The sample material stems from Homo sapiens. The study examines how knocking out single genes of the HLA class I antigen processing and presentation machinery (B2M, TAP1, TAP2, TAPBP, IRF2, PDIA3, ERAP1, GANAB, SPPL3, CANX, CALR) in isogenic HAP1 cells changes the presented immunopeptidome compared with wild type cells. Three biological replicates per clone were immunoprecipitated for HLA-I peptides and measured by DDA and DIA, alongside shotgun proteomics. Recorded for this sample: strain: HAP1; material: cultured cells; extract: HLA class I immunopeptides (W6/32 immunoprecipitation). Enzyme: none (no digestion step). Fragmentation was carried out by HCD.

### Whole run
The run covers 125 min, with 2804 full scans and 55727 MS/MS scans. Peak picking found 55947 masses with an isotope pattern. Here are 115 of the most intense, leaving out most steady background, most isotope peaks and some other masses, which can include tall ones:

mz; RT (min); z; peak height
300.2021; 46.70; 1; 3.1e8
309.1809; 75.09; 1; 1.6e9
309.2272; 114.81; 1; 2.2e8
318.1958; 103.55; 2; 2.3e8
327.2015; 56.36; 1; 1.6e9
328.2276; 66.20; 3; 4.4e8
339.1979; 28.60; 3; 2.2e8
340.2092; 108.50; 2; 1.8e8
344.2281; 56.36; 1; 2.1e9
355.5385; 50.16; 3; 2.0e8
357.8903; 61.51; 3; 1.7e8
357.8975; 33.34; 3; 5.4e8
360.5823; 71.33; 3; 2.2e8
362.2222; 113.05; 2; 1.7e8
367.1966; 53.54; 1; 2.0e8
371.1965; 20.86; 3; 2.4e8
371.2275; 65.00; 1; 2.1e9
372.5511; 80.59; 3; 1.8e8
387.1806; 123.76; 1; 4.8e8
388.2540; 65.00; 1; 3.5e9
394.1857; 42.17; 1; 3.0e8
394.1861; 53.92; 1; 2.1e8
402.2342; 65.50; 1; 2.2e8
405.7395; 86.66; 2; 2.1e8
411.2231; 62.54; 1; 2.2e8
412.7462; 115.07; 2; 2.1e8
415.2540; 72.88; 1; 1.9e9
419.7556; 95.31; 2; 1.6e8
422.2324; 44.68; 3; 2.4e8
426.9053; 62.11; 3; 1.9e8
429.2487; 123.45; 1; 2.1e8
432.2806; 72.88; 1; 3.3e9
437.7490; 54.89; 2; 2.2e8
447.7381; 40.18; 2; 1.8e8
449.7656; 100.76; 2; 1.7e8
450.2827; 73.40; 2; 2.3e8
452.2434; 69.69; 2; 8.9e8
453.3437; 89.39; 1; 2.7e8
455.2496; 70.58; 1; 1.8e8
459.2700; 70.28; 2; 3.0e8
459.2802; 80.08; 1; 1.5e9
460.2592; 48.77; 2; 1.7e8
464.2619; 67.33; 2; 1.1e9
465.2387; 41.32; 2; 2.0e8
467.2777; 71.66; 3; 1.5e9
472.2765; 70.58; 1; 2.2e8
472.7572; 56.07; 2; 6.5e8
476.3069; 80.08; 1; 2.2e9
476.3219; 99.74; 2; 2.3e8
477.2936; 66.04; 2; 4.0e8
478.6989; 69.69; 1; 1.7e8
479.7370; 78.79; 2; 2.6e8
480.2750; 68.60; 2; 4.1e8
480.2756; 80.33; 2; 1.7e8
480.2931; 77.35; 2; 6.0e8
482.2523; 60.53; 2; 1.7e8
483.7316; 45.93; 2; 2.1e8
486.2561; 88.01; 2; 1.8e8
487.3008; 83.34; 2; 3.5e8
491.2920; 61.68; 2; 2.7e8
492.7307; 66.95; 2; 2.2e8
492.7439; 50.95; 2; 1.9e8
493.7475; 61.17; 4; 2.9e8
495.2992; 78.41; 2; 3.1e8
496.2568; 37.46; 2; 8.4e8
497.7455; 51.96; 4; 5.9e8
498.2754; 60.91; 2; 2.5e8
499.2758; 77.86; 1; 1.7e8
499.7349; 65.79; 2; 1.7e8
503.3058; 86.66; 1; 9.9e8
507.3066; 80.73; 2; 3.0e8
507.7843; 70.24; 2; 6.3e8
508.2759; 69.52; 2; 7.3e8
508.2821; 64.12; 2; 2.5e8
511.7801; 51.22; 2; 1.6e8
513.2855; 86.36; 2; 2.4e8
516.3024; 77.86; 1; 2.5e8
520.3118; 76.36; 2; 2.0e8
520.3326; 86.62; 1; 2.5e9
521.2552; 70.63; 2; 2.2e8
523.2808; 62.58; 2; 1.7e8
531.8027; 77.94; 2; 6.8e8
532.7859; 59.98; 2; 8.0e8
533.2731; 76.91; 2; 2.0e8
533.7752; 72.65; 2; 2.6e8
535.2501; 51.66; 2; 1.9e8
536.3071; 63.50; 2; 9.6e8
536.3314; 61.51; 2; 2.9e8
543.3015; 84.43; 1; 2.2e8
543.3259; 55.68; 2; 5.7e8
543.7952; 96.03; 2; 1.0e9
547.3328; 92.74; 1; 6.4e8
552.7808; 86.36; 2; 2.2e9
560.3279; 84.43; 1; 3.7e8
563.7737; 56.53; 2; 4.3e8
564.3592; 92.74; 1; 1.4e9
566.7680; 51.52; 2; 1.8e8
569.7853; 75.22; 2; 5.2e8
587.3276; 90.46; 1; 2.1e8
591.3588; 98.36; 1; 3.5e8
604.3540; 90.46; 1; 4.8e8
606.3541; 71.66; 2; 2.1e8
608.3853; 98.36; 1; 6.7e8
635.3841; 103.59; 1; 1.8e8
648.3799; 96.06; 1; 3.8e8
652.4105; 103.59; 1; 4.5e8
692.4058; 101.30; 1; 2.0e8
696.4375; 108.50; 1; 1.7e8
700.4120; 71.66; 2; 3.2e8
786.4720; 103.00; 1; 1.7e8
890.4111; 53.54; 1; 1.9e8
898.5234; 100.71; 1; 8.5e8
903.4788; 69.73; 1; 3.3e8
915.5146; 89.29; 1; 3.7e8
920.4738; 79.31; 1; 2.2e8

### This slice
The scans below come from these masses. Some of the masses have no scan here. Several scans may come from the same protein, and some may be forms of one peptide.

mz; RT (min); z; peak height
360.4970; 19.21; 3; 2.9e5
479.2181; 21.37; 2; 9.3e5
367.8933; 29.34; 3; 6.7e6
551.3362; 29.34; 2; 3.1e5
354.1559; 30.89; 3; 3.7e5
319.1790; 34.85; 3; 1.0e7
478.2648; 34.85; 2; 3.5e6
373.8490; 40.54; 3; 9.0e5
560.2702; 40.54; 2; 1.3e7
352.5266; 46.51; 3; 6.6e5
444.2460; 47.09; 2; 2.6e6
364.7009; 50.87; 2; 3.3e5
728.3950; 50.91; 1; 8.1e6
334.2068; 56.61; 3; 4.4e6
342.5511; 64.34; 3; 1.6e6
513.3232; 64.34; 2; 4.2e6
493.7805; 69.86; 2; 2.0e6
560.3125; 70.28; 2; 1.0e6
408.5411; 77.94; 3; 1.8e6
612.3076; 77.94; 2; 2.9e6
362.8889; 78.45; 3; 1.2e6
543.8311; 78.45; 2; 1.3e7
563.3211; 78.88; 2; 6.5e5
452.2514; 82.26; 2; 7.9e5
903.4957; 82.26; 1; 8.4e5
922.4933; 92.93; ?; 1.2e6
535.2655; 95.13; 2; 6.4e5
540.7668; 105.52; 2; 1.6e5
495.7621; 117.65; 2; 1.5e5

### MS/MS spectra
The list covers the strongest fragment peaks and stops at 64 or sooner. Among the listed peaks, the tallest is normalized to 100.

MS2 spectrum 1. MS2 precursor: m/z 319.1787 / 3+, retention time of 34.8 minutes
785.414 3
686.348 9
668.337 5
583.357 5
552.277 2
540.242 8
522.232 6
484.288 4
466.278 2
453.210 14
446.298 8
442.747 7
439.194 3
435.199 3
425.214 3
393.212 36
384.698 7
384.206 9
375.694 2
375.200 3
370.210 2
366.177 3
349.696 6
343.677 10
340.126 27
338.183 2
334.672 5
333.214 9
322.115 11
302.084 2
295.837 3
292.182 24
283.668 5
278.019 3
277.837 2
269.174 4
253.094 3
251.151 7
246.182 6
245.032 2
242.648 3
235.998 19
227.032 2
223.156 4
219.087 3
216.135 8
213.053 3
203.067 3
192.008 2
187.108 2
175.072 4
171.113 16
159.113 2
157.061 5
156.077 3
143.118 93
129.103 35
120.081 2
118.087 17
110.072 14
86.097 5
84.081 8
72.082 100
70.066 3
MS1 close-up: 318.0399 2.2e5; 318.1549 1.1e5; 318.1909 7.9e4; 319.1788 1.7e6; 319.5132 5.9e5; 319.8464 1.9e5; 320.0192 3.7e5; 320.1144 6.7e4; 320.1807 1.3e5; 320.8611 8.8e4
Ion assignments: 118.09: y1 +V; 246.18: y2 +K; 333.21: y3 +S; 446.30: y4 +I; 583.36: y5 +H; 292.18: y5(2+); 349.70: y6(2+) +D; 785.41: y7 +S; 393.21: y7(2+); 442.75: y8(2+) +V; 171.11: b2 +AV; 283.67: y5-NH3(2+); 384.21: y7-H2O(2+); 384.70: y7-NH3(2+); 143.12: a2; 159.11: internal-VS-CO; 175.07: internal-SD-CO; 187.11: internal-VS; 203.07: internal-SD; 216.14: internal-SK; 223.16: internal-HI-CO; 251.15: internal-HI; 253.09: internal-DH; 322.12: internal-SDH-H2O; 338.18: internal-HIS; 340.13: internal-SDH; 366.18: internal-DHI; 439.19: internal-VSDH; 453.21: internal-SDHI; 466.28: internal-HISK; 72.08: immonium V; 84.08: immonium K-NH3; 86.10: immonium L/I; 110.07: immonium H
Interpretation: AVSDHISKV (prob. 99%)
From: Constitutive coactivator of peroxisome proliferator-activated receptor gamma (FAM120B, Q96EK7)

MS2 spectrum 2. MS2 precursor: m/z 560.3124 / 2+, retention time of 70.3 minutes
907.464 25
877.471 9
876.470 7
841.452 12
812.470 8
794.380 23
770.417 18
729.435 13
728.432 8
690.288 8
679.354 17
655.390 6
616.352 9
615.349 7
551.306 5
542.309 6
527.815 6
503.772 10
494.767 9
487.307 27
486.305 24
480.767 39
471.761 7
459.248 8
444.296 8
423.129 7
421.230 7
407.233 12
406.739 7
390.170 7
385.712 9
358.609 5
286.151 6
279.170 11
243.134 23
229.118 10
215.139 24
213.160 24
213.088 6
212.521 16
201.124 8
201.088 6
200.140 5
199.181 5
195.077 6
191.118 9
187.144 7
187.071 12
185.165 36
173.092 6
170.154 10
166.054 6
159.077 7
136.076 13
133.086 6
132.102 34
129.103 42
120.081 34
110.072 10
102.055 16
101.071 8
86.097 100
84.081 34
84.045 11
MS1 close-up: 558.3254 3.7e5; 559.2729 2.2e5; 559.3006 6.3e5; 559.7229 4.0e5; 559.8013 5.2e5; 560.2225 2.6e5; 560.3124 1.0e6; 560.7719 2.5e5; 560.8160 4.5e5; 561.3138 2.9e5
Ion assignments: 132.10: y1 +L; 279.17: y2 +F; 286.15: b2 +RE; 542.31: b4 +QK; 655.39: b5 +L; 770.42: b6 +D; 385.71: b6(2+); 841.45: b7 +A; 421.23: b7(2+); 494.77: b8(2+) +F; 551.31: precursor-H2O(2+); 84.05: immonium E-H2O; 84.08: immonium K-NH3; 86.10: immonium L/I; 101.07: immonium Q; 102.06: immonium E; 120.08: immonium F
Interpretation: REQKLDAFL (prob. 99%)
From: DNA mismatch repair protein Mlh1 (MLH1, P40692)

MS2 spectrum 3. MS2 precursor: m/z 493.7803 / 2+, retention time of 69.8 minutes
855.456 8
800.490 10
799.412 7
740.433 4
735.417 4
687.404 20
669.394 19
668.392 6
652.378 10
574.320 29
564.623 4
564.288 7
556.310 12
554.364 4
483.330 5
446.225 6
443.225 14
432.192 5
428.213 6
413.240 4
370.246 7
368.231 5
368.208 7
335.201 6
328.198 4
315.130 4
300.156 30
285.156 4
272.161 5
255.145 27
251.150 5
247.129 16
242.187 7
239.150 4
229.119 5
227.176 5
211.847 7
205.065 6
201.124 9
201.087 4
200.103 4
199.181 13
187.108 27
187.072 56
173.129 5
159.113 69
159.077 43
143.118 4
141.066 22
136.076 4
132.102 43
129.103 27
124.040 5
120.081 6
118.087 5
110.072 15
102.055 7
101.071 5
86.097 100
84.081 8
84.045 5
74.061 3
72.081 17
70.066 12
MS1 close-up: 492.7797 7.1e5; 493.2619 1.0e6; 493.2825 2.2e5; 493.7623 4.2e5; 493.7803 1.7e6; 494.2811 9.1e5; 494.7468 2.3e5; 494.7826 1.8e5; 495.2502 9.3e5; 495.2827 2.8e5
Ion assignments: 132.10: y1 +L; 247.13: y2 +D; 446.23: y4 +QA; 574.32: y5 +K; 687.40: y6 +L; 800.49: y7 +L; 187.07: b2 +GE; 300.16: b3 +L; 413.24: b4 +L; 669.39: b6 +KQ; 335.20: b6(2+); 740.43: b7 +A; 855.46: b8 +D; 229.12: y2-H2O; 428.21: y4-H2O; 556.31: y5-H2O; 159.08: a2; 272.16: a3; 199.18: internal-LL-CO; 200.10: internal-QA; 227.18: internal-LL; 242.19: internal-LK; 315.13: internal-QAD; 328.20: internal-KQA; 370.25: internal-LKQ; 443.23: internal-KQAD; 483.33: internal-LLKQ; 84.05: immonium E-H2O; 84.08: immonium K-NH3; 86.10: immonium L/I; 101.07: immonium Q; 102.06: immonium E
Interpretation: GELLKQADL (prob. 99%)
From: T-complex protein 1 subunit zeta (CCT6A, P40227) (or a close relative)

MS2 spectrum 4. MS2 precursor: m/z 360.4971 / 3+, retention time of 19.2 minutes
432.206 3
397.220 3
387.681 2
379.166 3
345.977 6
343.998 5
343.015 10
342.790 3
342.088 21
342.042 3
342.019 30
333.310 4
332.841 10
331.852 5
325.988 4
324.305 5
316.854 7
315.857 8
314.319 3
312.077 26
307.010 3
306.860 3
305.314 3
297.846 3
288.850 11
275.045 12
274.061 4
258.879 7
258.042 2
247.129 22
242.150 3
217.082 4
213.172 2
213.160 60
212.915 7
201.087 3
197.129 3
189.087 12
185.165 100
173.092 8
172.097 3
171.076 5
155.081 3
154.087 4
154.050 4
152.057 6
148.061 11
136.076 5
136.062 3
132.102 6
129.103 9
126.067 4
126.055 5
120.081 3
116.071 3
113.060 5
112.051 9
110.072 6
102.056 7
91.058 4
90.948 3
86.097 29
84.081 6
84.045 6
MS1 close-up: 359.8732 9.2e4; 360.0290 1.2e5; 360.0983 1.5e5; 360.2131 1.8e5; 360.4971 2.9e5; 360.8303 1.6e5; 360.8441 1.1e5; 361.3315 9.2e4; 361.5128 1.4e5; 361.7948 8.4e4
Ion assignments: 132.10: y1 +L; 397.22: y3 +HQ; 432.21: y7(2+); 217.08: b2 +SE; 242.15: y2-H2O; 387.68: y6-H2O(2+); 189.09: a2; 84.05: immonium E-H2O; 86.10: immonium L/I; 102.06: immonium E; 110.07: immonium H
Interpretation: SEAEEHHQL (prob. 65%)
From: Dual specificity protein kinase CLK2 (CLK2, P49760), if the peptide is right

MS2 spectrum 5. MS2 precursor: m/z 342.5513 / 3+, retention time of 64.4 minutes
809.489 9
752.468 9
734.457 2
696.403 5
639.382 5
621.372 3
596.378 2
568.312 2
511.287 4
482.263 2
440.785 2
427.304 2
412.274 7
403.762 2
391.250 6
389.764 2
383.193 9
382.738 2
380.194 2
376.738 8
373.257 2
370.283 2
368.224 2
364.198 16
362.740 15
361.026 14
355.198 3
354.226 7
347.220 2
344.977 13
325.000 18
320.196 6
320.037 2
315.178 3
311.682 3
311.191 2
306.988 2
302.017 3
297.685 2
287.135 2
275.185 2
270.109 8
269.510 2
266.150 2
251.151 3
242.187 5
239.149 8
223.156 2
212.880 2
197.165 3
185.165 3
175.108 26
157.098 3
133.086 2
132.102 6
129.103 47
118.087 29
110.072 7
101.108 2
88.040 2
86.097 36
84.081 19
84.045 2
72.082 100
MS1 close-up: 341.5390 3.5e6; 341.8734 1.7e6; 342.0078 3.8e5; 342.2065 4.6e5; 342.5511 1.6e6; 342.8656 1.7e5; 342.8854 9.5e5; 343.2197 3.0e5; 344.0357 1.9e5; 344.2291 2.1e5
Ion assignments: 118.09: y1 +V; 175.11: y2 +G; 242.19: b2 +KL; 370.28: b3 +K; 639.38: b6 +PGD; 320.20: b6(2+); 752.47: b7 +L; 376.74: b7(2+); 157.10: y2-H2O; 621.37: b6-H2O; 311.19: b6-H2O(2+); 311.68: b6-NH3(2+); 734.46: b7-H2O; 368.22: b7-NH3(2+); 101.11: a1; 270.11: internal-PGD; 383.19: internal-PGDL; 482.26: internal-PGDLV; 72.08: immonium V; 84.08: immonium K-NH3; 86.10: immonium L/I; 88.04: immonium D
Interpretation: KLKPGDLVGV (prob. 99%)
From: 26S proteasome regulatory subunit 6A (PSMC3, P17980)

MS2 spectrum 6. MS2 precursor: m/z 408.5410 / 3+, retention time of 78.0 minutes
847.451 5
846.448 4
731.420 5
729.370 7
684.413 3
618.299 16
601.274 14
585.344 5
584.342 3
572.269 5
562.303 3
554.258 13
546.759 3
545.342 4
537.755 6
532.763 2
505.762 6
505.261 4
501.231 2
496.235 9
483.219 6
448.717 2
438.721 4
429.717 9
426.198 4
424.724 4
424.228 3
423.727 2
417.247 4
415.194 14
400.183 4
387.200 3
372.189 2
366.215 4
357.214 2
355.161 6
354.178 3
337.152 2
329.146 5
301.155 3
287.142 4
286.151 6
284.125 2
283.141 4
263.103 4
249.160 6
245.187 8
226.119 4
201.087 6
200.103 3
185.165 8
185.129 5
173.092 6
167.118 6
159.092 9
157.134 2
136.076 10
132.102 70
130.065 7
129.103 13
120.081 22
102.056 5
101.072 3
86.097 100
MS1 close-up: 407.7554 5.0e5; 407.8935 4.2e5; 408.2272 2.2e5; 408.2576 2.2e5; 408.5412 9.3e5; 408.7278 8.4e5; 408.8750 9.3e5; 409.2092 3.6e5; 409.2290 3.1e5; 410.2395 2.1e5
Ion assignments: 132.10: y1 +L; 286.15: b2 +RE; 415.19: b3 +E; 601.27: b4 +W; 729.37: b5 +K; 438.72: b6(2+) +F; 496.24: b7(2+) +D; 546.76: b8(2+) +T; 429.72: b6-H2O(2+); 537.76: b8-H2O(2+); 387.20: a3; 263.10: internal-FD; 86.10: immonium L/I; 102.06: immonium E; 120.08: immonium F; 159.09: immonium W
Interpretation: REEWKFDTL (prob. 99%)
From: Eukaryotic initiation factor 4A-III (EIF4A3, P38919)

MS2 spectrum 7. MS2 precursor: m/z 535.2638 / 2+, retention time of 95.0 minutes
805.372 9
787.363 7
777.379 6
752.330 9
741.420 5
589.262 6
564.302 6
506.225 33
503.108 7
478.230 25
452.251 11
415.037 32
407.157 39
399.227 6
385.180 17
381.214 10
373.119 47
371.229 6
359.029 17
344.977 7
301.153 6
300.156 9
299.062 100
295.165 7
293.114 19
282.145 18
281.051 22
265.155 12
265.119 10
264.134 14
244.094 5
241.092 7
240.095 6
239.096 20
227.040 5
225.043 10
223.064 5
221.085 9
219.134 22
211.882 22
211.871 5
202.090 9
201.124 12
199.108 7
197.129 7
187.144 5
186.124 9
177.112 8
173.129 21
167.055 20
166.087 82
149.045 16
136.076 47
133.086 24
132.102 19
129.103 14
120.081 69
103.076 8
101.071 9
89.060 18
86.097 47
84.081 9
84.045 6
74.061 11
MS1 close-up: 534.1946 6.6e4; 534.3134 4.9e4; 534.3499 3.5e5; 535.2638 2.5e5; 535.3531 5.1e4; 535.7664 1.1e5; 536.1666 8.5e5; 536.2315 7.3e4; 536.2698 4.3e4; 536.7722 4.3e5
Ion assignments: 166.09: y1 +F; 265.16: y2 +V; 564.30: y5 +PTT; 293.11: b2 +YE; 407.16: b3 +N; 506.23: b4 +V; 805.37: b7 +PTT; 787.36: b7-H2O; 265.12: a2; 478.23: a4; 777.38: a7; 282.15: internal-PTT-H2O; 300.16: internal-PTT; 399.23: internal-VPTT; 74.06: immonium T; 84.05: immonium E-H2O; 120.08: immonium F; 136.08: immonium Y
Interpretation: YENVPTTVF (prob. 99%)
From: Thioredoxin reductase 1, cytoplasmic (TXNRD1, Q16881)

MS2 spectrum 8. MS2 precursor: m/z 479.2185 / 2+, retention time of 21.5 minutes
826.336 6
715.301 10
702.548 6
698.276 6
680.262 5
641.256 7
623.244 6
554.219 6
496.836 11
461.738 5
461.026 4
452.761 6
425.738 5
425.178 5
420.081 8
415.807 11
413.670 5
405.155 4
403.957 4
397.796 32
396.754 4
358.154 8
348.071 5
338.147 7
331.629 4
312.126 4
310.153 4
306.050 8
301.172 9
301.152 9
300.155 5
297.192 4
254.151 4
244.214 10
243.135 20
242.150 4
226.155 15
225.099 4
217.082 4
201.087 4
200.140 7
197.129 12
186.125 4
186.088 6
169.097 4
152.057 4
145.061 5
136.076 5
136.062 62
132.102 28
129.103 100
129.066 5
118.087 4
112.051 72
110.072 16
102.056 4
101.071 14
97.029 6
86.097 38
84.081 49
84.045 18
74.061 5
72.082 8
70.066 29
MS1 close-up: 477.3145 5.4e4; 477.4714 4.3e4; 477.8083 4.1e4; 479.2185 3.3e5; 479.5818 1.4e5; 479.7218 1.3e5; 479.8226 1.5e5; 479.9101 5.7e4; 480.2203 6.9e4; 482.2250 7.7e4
Ion assignments: 132.10: y1 +L; 201.09: b2 +AE; 338.15: b3 +H; 425.18: b4 +S; 554.22: b5 +E; 641.26: b6 +S; 698.28: b7 +G; 826.34: b8 +Q; 413.67: b8(2+); 242.15: y2-H2O; 243.14: y2-NH3; 300.16: y3-NH3; 623.24: b6-H2O; 312.13: b6-H2O(2+); 680.26: b7-H2O; 405.16: b8-NH3(2+); 310.15: a3; 84.05: immonium E-H2O; 86.10: immonium L/I; 101.07: immonium Q; 102.06: immonium E; 110.07: immonium H
Interpretation: AEHSESGQL (prob. 99%)
From: T-complex protein 1 subunit zeta (CCT6A, P40227)

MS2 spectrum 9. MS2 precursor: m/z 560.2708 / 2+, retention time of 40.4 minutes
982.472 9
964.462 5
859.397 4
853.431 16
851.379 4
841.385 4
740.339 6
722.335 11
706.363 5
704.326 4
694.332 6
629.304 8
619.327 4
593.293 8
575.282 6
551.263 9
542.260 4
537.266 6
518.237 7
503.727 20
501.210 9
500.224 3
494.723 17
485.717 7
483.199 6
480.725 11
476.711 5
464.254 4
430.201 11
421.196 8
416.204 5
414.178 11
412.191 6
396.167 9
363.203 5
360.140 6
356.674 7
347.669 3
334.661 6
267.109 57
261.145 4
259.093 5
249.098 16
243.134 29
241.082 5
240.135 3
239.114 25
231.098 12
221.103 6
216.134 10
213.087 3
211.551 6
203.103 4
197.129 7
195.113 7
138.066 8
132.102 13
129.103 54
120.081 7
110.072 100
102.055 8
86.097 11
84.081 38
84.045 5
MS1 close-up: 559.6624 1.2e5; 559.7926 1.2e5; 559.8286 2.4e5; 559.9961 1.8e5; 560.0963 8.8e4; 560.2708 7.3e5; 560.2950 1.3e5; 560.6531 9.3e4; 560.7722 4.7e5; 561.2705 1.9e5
Ion assignments: 132.10: y1 +L; 261.15: y2 +E; 619.33: y5 +KTE; 706.36: y6 +S; 853.43: y7 +F; 982.47: y8 +E; 267.11: b2 +HE; 414.18: b3 +F; 501.21: b4 +S; 629.30: b5 +K; 859.40: b7 +TE; 430.20: b7(2+); 494.72: b8(2+) +E; 243.13: y2-H2O; 964.46: y8-H2O; 249.10: b2-H2O; 396.17: b3-H2O; 483.20: b4-H2O; 356.67: b6-H2O(2+); 841.39: b7-H2O; 421.20: b7-H2O(2+); 485.72: b8-H2O(2+); 239.11: a2; 551.26: precursor-H2O(2+); 203.10: internal-TE-CO; 213.09: internal-TE-H2O; 216.13: internal-SK; 231.10: internal-TE; 241.08: internal-EE-H2O; 259.09: internal-EE; 360.14: internal-TEE; 363.20: internal-FSK; 464.25: internal-FSKT; 84.05: immonium E-H2O; 84.08: immonium K-NH3; 86.10: immonium L/I; 102.06: immonium E; 110.07: immonium H; 120.08: immonium F
Interpretation: HEFSKTEEL (prob. 99%)
From: X-linked retinitis pigmentosa GTPase regulator (RPGR, Q92834)

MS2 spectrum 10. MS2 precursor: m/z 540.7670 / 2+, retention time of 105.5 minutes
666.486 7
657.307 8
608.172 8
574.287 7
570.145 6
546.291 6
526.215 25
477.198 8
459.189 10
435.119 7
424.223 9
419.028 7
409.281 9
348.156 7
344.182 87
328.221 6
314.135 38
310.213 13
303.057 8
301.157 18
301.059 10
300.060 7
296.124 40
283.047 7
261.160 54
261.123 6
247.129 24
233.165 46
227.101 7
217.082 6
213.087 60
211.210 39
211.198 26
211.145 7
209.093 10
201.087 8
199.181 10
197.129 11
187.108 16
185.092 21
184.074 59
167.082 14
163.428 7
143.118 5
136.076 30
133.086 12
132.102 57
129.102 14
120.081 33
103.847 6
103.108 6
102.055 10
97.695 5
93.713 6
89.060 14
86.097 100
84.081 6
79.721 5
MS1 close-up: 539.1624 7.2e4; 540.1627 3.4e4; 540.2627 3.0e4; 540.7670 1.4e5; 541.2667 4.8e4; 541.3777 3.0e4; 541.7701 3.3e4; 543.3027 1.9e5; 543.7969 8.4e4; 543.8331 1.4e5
Ion assignments: 132.10: y1 +L; 247.13: y2 +D; 344.18: y3 +P; 657.31: y6 +PSE; 261.16: b2 +FL; 424.22: b3 +Y; 233.17: a2; 167.08: internal-PS-H2O; 185.09: internal-PS; 209.09: internal-EP-H2O; 213.09: internal-PD; 217.08: internal-SE; 227.10: internal-EP; 261.12: internal-YP; 296.12: internal-PSE-H2O; 314.14: internal-PSE; 348.16: internal-YPS; 477.20: internal-YPSE; 526.22: internal-PSEPD; 86.10: immonium L/I; 102.06: immonium E; 120.08: immonium F; 136.08: immonium Y
Interpretation: FLYPSEPDL (prob. 98%)
From: Coiled-coil domain-containing protein 22 (CCDC22, O60826)

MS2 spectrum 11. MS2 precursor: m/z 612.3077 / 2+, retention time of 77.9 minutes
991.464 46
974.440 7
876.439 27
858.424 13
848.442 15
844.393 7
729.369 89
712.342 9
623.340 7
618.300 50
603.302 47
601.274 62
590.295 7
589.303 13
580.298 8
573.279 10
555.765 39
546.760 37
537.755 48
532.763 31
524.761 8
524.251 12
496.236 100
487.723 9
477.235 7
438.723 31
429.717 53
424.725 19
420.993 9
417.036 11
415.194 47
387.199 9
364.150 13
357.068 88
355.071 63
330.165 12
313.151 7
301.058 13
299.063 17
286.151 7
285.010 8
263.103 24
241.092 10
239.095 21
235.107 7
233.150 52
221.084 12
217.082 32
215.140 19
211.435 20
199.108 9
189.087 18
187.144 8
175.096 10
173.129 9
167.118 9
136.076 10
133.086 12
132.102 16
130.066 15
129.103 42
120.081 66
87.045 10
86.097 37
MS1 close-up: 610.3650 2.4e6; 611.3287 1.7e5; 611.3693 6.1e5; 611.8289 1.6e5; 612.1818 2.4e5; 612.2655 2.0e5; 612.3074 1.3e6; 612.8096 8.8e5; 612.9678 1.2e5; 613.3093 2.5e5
Same neutral mass as scan 6, in a different charge state and at about the same time. Recurring here: scan 6's b2, b3, b4, b5, b6(2+), b7(2+), b8(2+) and y1.
Ion assignments: 132.10: y1 +L; 233.15: y2 +T; 623.34: y5 +KFD; 286.15: b2 +RE; 415.19: b3 +E; 601.27: b4 +W; 729.37: b5 +K; 876.44: b6 +F; 438.72: b6(2+); 991.46: b7 +D; 496.24: b7(2+); 546.76: b8(2+) +T; 215.14: y2-H2O; 330.17: y3-H2O; 477.24: y4-H2O; 712.34: b5-NH3; 858.42: b6-H2O; 429.72: b6-H2O(2+); 974.44: b7-NH3; 487.72: b7-NH3(2+); 537.76: b8-H2O(2+); 387.20: a3; 573.28: a4; 848.44: a6; 603.30: precursor-H2O(2+); 189.09: internal-DT-CO; 217.08: internal-DT; 235.11: internal-FD-CO; 263.10: internal-FD; 364.15: internal-FDT; 86.10: immonium L/I; 120.08: immonium F
Interpretation: REEWKFDTL (prob. 99%)
From: Eukaryotic initiation factor 4A-III (EIF4A3, P38919)

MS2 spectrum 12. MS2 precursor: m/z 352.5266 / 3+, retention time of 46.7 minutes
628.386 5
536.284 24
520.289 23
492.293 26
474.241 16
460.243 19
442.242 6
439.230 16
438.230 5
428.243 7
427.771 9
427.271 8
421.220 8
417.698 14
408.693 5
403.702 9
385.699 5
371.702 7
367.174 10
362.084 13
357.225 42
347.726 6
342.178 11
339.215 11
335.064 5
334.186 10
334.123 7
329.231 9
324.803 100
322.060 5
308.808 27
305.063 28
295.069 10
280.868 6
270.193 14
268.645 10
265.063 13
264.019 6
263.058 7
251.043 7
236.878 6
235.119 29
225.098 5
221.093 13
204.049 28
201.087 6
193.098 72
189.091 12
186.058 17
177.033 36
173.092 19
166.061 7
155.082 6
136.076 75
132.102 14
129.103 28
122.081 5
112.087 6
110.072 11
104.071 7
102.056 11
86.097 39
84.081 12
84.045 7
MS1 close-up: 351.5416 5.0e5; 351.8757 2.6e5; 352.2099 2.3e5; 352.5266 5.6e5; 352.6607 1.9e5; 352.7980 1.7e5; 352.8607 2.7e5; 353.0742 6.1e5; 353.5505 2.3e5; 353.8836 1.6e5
Ion assignments: 342.18: y3 +HSV; 439.23: y4 +P; 536.28: y5 +P; 268.65: y5(2+); 270.19: b2 +RL; 357.23: b3 +S; 520.29: b4 +Y; 421.22: y4-H2O; 339.22: b3-H2O; 329.23: a3; 492.29: a4; 86.10: immonium L/I; 110.07: immonium H; 112.09: immonium R-NH3; 136.08: immonium Y
Interpretation: RLSYPPHSV (prob. 99%)
From: Transcription factor 12 (TCF12, Q99081)

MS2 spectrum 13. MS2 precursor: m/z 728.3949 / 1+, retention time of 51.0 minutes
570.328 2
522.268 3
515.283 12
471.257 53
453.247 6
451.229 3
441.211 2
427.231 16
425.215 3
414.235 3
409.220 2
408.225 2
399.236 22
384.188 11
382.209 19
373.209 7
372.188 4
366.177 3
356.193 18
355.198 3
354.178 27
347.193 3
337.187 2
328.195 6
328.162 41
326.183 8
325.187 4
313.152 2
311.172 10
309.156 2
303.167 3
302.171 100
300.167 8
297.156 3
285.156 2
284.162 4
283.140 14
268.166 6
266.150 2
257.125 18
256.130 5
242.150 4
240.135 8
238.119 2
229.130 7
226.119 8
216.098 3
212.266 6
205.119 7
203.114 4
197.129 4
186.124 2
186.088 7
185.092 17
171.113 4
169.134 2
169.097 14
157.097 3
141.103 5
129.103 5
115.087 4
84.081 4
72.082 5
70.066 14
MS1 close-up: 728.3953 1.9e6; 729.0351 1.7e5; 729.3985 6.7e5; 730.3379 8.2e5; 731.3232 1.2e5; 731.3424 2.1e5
Ion assignments: 205.12: y2 +SV; 302.17: y3 +P; 373.21: y4 +A; 171.11: b2 +AV; 242.15: b3 +A; 356.19: b5 +GG; 427.23: b6 +A; 284.16: y3-H2O; 355.20: y4-H2O; 409.22: b6-H2O; 399.24: a6; 186.09: internal-AGG; 226.12: internal-GAP; 238.12: internal-APS-H2O; 256.13: internal-APS; 257.13: internal-AGGA; 283.14: internal-GGAP; 285.16: internal-VAGG; 313.15: internal-GAPS; 70.07: immonium P; 72.08: immonium V
Interpretation: AVAGGAPSV (prob. 98%)
From: Proteasome subunit alpha type-2 (PSMA2, P25787)

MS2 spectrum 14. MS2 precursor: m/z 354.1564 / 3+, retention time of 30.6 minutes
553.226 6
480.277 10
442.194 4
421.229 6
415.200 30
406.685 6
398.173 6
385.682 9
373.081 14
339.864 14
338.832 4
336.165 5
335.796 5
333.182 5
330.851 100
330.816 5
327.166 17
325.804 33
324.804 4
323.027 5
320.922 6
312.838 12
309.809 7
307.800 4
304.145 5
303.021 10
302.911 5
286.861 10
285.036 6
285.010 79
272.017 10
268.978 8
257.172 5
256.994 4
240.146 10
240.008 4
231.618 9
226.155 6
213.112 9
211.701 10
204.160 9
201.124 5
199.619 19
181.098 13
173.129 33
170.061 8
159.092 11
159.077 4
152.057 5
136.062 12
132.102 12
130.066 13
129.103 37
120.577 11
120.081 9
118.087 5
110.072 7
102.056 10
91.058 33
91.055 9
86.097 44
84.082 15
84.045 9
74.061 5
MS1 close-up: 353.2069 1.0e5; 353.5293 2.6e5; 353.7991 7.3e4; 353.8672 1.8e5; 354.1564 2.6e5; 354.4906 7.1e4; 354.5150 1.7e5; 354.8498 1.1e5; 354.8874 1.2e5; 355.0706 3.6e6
Ion assignments: no assignments
Interpretation: unknown

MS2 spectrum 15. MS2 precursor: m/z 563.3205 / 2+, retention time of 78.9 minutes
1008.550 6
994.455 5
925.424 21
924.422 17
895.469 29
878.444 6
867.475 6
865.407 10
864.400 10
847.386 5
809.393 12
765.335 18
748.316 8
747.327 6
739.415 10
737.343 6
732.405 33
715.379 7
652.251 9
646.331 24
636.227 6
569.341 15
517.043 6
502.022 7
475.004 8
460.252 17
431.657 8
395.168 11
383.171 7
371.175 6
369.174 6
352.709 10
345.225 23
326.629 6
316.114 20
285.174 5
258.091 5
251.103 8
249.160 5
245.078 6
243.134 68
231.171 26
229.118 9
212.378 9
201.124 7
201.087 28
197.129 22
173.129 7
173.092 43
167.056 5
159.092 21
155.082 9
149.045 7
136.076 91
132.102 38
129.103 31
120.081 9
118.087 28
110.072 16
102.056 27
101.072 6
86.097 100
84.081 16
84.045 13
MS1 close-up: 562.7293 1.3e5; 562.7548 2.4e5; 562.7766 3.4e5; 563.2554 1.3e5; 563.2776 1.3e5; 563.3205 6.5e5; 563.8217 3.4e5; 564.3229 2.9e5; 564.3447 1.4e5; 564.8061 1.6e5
Ion assignments: 118.09: y1 +V; 231.17: y2 +L; 569.34: b5; 285.17: b5(2+); 732.41: b6 +Y; 895.47: b7 +Y; 1008.55: b8 +L; 715.38: b6-NH3; 878.44: b7-NH3; 867.48: a7; 84.05: immonium Q-NH3; 84.08: immonium K-NH3; 86.10: immonium L/I; 101.07: immonium Q; 136.08: immonium Y
Interpretation: KLAQQYYLV (prob. 99%)
From: Proteasome subunit alpha type-2 (PSMA2, P25787)

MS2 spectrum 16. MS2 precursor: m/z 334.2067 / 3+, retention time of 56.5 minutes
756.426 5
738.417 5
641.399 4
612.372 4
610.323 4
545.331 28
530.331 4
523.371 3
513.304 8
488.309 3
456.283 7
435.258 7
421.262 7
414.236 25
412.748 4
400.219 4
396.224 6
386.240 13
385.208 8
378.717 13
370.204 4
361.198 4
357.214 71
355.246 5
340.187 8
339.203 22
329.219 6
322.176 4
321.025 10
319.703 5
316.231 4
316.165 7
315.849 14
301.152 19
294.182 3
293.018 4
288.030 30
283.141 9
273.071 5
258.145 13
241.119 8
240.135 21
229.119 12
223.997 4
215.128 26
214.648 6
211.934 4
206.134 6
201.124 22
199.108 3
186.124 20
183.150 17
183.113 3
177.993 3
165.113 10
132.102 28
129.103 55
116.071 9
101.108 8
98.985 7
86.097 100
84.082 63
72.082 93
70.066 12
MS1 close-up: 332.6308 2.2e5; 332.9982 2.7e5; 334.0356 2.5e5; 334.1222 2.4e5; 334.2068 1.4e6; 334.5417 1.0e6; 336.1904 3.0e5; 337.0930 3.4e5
Ion assignments: 132.10: y1 +L; 488.31: y4 +KDL; 545.33: y5 +G; 258.15: b2 +KE; 357.21: b3 +V; 456.28: b4 +V; 513.30: b5 +G; 641.40: b6 +K; 756.43: b7 +D; 378.72: b7(2+); 435.26: b8(2+) +L; 240.14: b2-H2O; 241.12: b2-NH3; 339.20: b3-H2O; 340.19: b3-NH3; 738.42: b7-H2O; 370.20: b7-NH3(2+); 101.11: a1; 329.22: a3; 186.12: internal-GK; 201.12: internal-EV-CO; 229.12: internal-EV; 301.15: internal-GKD; 385.21: internal-EVVG; 400.22: internal-VGKD; 414.24: internal-GKDL; 72.08: immonium V; 84.08: immonium K-NH3; 86.10: immonium L/I
Interpretation: KEVVGKDLL (prob. 99%)
From: Biliverdin reductase A (BLVRA, P53004)

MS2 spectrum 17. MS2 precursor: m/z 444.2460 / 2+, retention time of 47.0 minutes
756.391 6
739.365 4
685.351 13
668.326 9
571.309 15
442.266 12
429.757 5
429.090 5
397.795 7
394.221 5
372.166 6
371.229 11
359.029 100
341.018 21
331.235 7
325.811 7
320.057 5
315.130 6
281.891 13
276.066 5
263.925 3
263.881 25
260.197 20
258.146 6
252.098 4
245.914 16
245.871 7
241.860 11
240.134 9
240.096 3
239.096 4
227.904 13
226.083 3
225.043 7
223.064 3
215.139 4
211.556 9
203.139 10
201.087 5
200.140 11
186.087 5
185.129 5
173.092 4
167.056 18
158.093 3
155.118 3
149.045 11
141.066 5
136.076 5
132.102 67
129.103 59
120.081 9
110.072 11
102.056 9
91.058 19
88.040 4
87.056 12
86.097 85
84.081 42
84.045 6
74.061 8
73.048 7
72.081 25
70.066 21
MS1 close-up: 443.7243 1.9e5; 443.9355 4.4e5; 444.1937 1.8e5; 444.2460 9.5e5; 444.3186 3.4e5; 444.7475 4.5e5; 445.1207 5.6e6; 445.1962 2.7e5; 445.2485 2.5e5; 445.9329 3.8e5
Ion assignments: 132.10: y1 +L; 203.14: y2 +A; 258.15: b2 +KE; 371.23: b3 +I; 442.27: b4 +A; 571.31: b5 +E; 685.35: b6 +N; 756.39: b7 +A; 185.13: y2-H2O; 240.13: b2-H2O; 668.33: b6-NH3; 739.37: b7-NH3; 315.13: internal-AEN; 84.05: immonium E-H2O; 84.08: immonium K-NH3; 86.10: immonium L/I; 87.06: immonium N; 102.06: immonium E
Interpretation: KEIAENAL (prob. 95%)
From: Heterogeneous nuclear ribonucleoprotein H3 (HNRNPH3, P31942)

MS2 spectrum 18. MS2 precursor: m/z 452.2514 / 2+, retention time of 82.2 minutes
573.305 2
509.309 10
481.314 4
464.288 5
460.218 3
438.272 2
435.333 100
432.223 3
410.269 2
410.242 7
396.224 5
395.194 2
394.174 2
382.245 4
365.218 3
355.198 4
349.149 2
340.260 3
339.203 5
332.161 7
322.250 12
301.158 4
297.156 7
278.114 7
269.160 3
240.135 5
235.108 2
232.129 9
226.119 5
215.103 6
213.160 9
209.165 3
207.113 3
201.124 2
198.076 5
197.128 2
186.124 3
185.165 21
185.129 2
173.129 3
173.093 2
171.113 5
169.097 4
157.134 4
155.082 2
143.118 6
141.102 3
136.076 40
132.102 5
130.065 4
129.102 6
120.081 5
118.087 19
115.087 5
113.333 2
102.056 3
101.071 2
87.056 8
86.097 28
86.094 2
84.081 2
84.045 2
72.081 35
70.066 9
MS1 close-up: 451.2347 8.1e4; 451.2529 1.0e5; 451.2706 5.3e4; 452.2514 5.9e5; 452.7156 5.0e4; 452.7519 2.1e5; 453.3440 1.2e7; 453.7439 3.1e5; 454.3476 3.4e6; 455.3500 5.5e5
Ion assignments: 118.09: y1 +V; 232.13: y2 +N; 395.19: y3 +Y; 213.16: b2 +VL; 438.27: b5 +GPA; 509.31: b6 +A; 215.10: y2-NH3; 185.17: a2; 481.31: a6; 226.12: internal-GPA; 240.14: internal-PAA; 297.16: internal-GPAA; 339.20: internal-LGPA; 349.15: internal-AYN; 70.07: immonium P; 72.08: immonium V; 86.10: immonium L/I; 87.06: immonium N; 136.08: immonium Y
Interpretation: VLGPAAYNV (prob. 99%)
From: MICOS complex subunit MIC60 (IMMT, Q16891)

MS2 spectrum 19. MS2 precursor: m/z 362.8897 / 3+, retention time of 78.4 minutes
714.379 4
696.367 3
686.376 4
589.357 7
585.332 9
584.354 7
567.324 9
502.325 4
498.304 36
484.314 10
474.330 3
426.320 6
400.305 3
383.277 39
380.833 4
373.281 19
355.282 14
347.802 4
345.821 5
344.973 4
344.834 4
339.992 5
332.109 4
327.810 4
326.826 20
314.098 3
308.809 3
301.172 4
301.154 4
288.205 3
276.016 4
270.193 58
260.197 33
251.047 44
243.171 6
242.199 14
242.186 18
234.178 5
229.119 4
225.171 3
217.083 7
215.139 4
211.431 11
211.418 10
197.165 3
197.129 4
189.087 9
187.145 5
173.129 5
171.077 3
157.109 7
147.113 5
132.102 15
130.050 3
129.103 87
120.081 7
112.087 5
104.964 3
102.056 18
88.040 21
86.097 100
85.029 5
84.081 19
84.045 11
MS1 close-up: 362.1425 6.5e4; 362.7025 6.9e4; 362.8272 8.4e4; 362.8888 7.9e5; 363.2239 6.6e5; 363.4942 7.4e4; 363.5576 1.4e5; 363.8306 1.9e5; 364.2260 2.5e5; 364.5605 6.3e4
Ion assignments: 132.10: y1 +I; 260.20: y2 +K; 373.28: y3 +I; 187.15: y3(2+); 502.33: y4 +E; 589.36: y5 +S; 270.19: b2 +RL; 383.28: b3 +L; 498.30: b4 +D; 585.33: b5 +S; 714.38: b6 +E; 242.19: y2-H2O; 243.17: y2-NH3; 484.31: y4-H2O; 686.38: y6-H2O; 567.32: b5-H2O; 696.37: b6-H2O; 242.20: a2; 355.28: a3; 189.09: internal-SE-CO; 217.08: internal-SE; 229.12: internal-LD; 314.10: internal-DSE-H2O; 332.11: internal-DSE; 84.05: immonium E-H2O; 84.08: immonium K-NH3; 86.10: immonium L/I; 88.04: immonium D; 102.06: immonium E; 112.09: immonium R-NH3
Interpretation: RLLDSEIKI (prob. 99%)
From: 26S proteasome regulatory subunit 6A (PSMC3, P17980)

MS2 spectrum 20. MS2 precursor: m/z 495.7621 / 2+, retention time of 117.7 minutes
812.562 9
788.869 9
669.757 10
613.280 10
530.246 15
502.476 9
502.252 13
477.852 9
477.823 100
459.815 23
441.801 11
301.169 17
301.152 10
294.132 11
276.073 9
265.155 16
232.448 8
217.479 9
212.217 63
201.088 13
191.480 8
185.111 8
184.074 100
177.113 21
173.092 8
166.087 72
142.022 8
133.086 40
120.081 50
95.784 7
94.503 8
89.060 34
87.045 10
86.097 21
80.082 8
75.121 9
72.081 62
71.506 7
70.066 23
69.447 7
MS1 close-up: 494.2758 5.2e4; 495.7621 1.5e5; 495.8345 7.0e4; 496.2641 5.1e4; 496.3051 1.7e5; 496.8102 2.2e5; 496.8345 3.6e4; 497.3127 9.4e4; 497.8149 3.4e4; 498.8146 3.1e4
Ion assignments: 166.09: y1 +F; 265.16: y2 +V; 201.09: b2 +AE; 530.25: b5 +TDL; 173.09: a2; 502.25: a5; 70.07: immonium P; 72.08: immonium V; 86.10: immonium L/I; 120.08: immonium F
Interpretation: AETDLPVVF (prob. 98%)
From: Thioredoxin reductase 1, cytoplasmic (TXNRD1, Q16881)

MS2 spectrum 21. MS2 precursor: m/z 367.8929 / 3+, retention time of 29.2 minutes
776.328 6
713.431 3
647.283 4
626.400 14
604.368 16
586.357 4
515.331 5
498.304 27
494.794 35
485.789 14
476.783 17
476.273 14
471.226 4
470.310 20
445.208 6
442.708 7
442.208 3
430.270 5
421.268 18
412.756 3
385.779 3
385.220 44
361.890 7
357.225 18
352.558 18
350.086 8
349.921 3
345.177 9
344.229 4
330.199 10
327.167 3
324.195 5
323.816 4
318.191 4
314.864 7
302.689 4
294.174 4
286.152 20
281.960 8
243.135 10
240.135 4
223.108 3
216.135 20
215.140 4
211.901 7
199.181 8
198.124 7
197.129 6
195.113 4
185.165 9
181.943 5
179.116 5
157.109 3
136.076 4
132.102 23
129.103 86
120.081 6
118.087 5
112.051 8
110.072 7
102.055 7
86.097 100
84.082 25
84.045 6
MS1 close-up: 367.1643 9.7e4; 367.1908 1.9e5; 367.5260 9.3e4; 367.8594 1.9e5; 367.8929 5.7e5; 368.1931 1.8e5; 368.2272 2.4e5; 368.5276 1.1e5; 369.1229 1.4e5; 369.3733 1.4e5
Ion assignments: 132.10: y1 +L; 476.27: y4 +SKE; 604.37: y5 +K; 302.69: y5(2+); 286.15: b2 +RE; 385.22: b3 +V; 498.30: b4 +L; 626.40: b5 +K; 713.43: b6 +S; 421.27: b7(2+) +K; 485.79: b8(2+) +E; 243.14: y2-H2O; 586.36: y5-H2O; 294.17: y5-NH3(2+); 412.76: b7-NH3(2+); 476.78: b8-H2O(2+); 470.31: a4; 361.89: precursor-H2O(3+); 198.12: internal-KS-H2O; 216.14: internal-KS; 327.17: internal-SKE-H2O; 344.23: internal-KSK; 345.18: internal-SKE; 84.05: immonium E-H2O; 84.08: immonium K-NH3; 86.10: immonium L/I; 102.06: immonium E
Interpretation: REVLKSKEL (prob. 99%)
From: Bifunctional methylenetetrahydrofolate dehydrogenase/cyclohydrolase, mitochondrial (MTHFD2, P13995)

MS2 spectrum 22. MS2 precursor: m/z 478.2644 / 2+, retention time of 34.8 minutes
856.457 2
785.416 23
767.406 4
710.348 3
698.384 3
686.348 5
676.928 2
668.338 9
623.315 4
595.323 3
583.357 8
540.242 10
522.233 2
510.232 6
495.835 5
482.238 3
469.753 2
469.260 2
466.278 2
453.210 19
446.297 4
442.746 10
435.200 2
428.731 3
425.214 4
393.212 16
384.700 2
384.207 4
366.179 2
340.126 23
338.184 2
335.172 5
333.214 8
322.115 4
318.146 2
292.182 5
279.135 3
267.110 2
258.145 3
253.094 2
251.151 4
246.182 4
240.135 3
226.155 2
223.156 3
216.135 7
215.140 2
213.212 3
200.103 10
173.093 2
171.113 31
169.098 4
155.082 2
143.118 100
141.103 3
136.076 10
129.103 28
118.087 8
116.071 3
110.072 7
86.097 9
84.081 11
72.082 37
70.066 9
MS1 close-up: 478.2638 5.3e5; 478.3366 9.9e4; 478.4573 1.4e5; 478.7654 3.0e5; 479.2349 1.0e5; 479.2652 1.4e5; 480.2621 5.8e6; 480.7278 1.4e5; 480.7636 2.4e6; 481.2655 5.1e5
Same neutral mass as scan 1, at another charge and at about the same time. Recurring here: scan 1's y2, y3, y4, y5, y5(2+), y7, y7(2+) and y8(2+).
Ion assignments: 118.09: y1 +V; 246.18: y2 +K; 333.21: y3 +S; 446.30: y4 +I; 583.36: y5 +H; 292.18: y5(2+); 698.38: y6 +D; 785.42: y7 +S; 393.21: y7(2+); 442.75: y8(2+) +V; 171.11: b2 +AV; 258.15: b3 +S; 510.23: b5 +DH; 623.32: b6 +I; 710.35: b7 +S; 215.14: y4-NH3(2+); 767.41: y7-H2O; 384.21: y7-H2O(2+); 384.70: y7-NH3(2+); 240.14: b3-H2O; 143.12: a2; 482.24: a5; 595.32: a6; 469.26: precursor-H2O(2+); 469.75: precursor-NH3(2+); 216.14: internal-SK; 223.16: internal-HI-CO; 251.15: internal-HI; 253.09: internal-DH; 322.12: internal-SDH-H2O; 338.18: internal-HIS; 340.13: internal-SDH; 366.18: internal-DHI; 453.21: internal-SDHI; 466.28: internal-HISK; 72.08: immonium V; 84.08: immonium K-NH3; 86.10: immonium L/I; 110.07: immonium H
Interpretation: AVSDHISKV (prob. 99%)
From: Constitutive coactivator of peroxisome proliferator-activated receptor gamma (FAM120B, Q96EK7)

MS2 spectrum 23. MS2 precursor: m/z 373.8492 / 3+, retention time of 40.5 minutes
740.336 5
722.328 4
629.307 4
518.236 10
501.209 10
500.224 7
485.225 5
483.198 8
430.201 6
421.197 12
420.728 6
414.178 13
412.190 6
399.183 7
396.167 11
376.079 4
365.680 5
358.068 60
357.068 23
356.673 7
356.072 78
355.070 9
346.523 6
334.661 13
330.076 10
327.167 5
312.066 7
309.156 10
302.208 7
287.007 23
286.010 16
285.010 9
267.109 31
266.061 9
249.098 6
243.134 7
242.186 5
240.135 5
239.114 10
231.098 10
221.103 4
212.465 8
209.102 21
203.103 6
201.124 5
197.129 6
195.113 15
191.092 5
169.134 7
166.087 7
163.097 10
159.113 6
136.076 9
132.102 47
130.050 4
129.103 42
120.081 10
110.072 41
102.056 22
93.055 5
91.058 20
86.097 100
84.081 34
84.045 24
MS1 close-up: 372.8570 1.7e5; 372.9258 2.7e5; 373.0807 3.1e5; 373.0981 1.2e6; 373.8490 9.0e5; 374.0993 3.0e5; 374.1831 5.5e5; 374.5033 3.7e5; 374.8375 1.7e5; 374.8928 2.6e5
Same neutral mass as scan 9, at another charge and at about the same time. The peaks in common include that scan's b2, b3, b4, b5, b7(2+) and y1.
Ion assignments: 132.10: y1 +L; 267.11: b2 +HE; 414.18: b3 +F; 501.21: b4 +S; 629.31: b5 +K; 365.68: b6(2+) +T; 430.20: b7(2+) +E; 243.13: y2-H2O; 249.10: b2-H2O; 396.17: b3-H2O; 483.20: b4-H2O; 356.67: b6-H2O(2+); 421.20: b7-H2O(2+); 239.11: a2; 84.05: immonium E-H2O; 84.08: immonium K-NH3; 86.10: immonium L/I; 102.06: immonium E; 110.07: immonium H; 120.08: immonium F
Interpretation: HEFSKTEEL (prob. 99%)
From: X-linked retinitis pigmentosa GTPase regulator (RPGR, Q92834)

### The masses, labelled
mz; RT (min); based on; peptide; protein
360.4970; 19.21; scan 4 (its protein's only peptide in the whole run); SEAEEHHQL (uncertain); CLK2, if the peptide is right (rests on one peptide)
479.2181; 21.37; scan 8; AEHSESGQL; CCT6A
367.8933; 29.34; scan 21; REVLKSKEL; MTHFD2
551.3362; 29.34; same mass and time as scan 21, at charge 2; REVLKSKEL; MTHFD2
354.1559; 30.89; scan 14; unassigned; -
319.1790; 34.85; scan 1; AVSDHISKV; FAM120B
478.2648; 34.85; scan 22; AVSDHISKV; FAM120B
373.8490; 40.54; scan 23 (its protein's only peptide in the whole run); HEFSKTEEL; RPGR (rests on one peptide)
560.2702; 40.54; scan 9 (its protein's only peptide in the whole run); HEFSKTEEL; RPGR (rests on one peptide)
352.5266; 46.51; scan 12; RLSYPPHSV; TCF12
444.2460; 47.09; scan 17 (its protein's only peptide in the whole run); KEIAENAL; HNRNPH3 (rests on one peptide)
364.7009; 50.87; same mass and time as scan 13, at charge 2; AVAGGAPSV; PSMA2
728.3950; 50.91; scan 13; AVAGGAPSV; PSMA2
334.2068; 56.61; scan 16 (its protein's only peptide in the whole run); KEVVGKDLL; BLVRA (rests on one peptide)
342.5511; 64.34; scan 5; KLKPGDLVGV; PSMC3
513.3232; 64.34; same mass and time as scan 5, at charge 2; KLKPGDLVGV; PSMC3
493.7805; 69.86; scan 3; GELLKQADL; CCT6A (or a close relative)
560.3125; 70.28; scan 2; REQKLDAFL; MLH1
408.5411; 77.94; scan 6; REEWKFDTL; EIF4A3
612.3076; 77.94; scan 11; REEWKFDTL; EIF4A3
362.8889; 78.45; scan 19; RLLDSEIKI; PSMC3
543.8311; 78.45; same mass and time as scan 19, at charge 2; RLLDSEIKI; PSMC3
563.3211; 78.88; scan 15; KLAQQYYLV; PSMA2
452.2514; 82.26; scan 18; VLGPAAYNV; IMMT
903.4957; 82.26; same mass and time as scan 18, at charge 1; VLGPAAYNV; IMMT
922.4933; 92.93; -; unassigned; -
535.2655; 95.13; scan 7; YENVPTTVF; TXNRD1
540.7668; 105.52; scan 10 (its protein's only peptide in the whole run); FLYPSEPDL; CCDC22 (rests on one peptide)
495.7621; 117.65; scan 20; AETDLPVVF; TXNRD1

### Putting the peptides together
- Scans 3 and 8: 2 peptides of T-complex protein 1 subunit zeta (CCT6A, P40227). These scans cover residues 100-108 and 468-476 of its 531 residues. 1 of the peptides could also come from a close relative.
- Scans 5 and 19: 2 peptides of 26S proteasome regulatory subunit 6A (PSMC3, P17980). These scans cover residues 46-54 and 144-153 of its 439 residues.
- Scans 7 and 20: 2 peptides of Thioredoxin reductase 1, cytoplasmic (TXNRD1, Q16881). These scans cover residues 116-124 and 517-525 of its 649 residues.
- Scans 13 and 15: 2 peptides of Proteasome subunit alpha type-2 (PSMA2, P25787). These scans cover residues 28-36 and 92-100 of its 234 residues.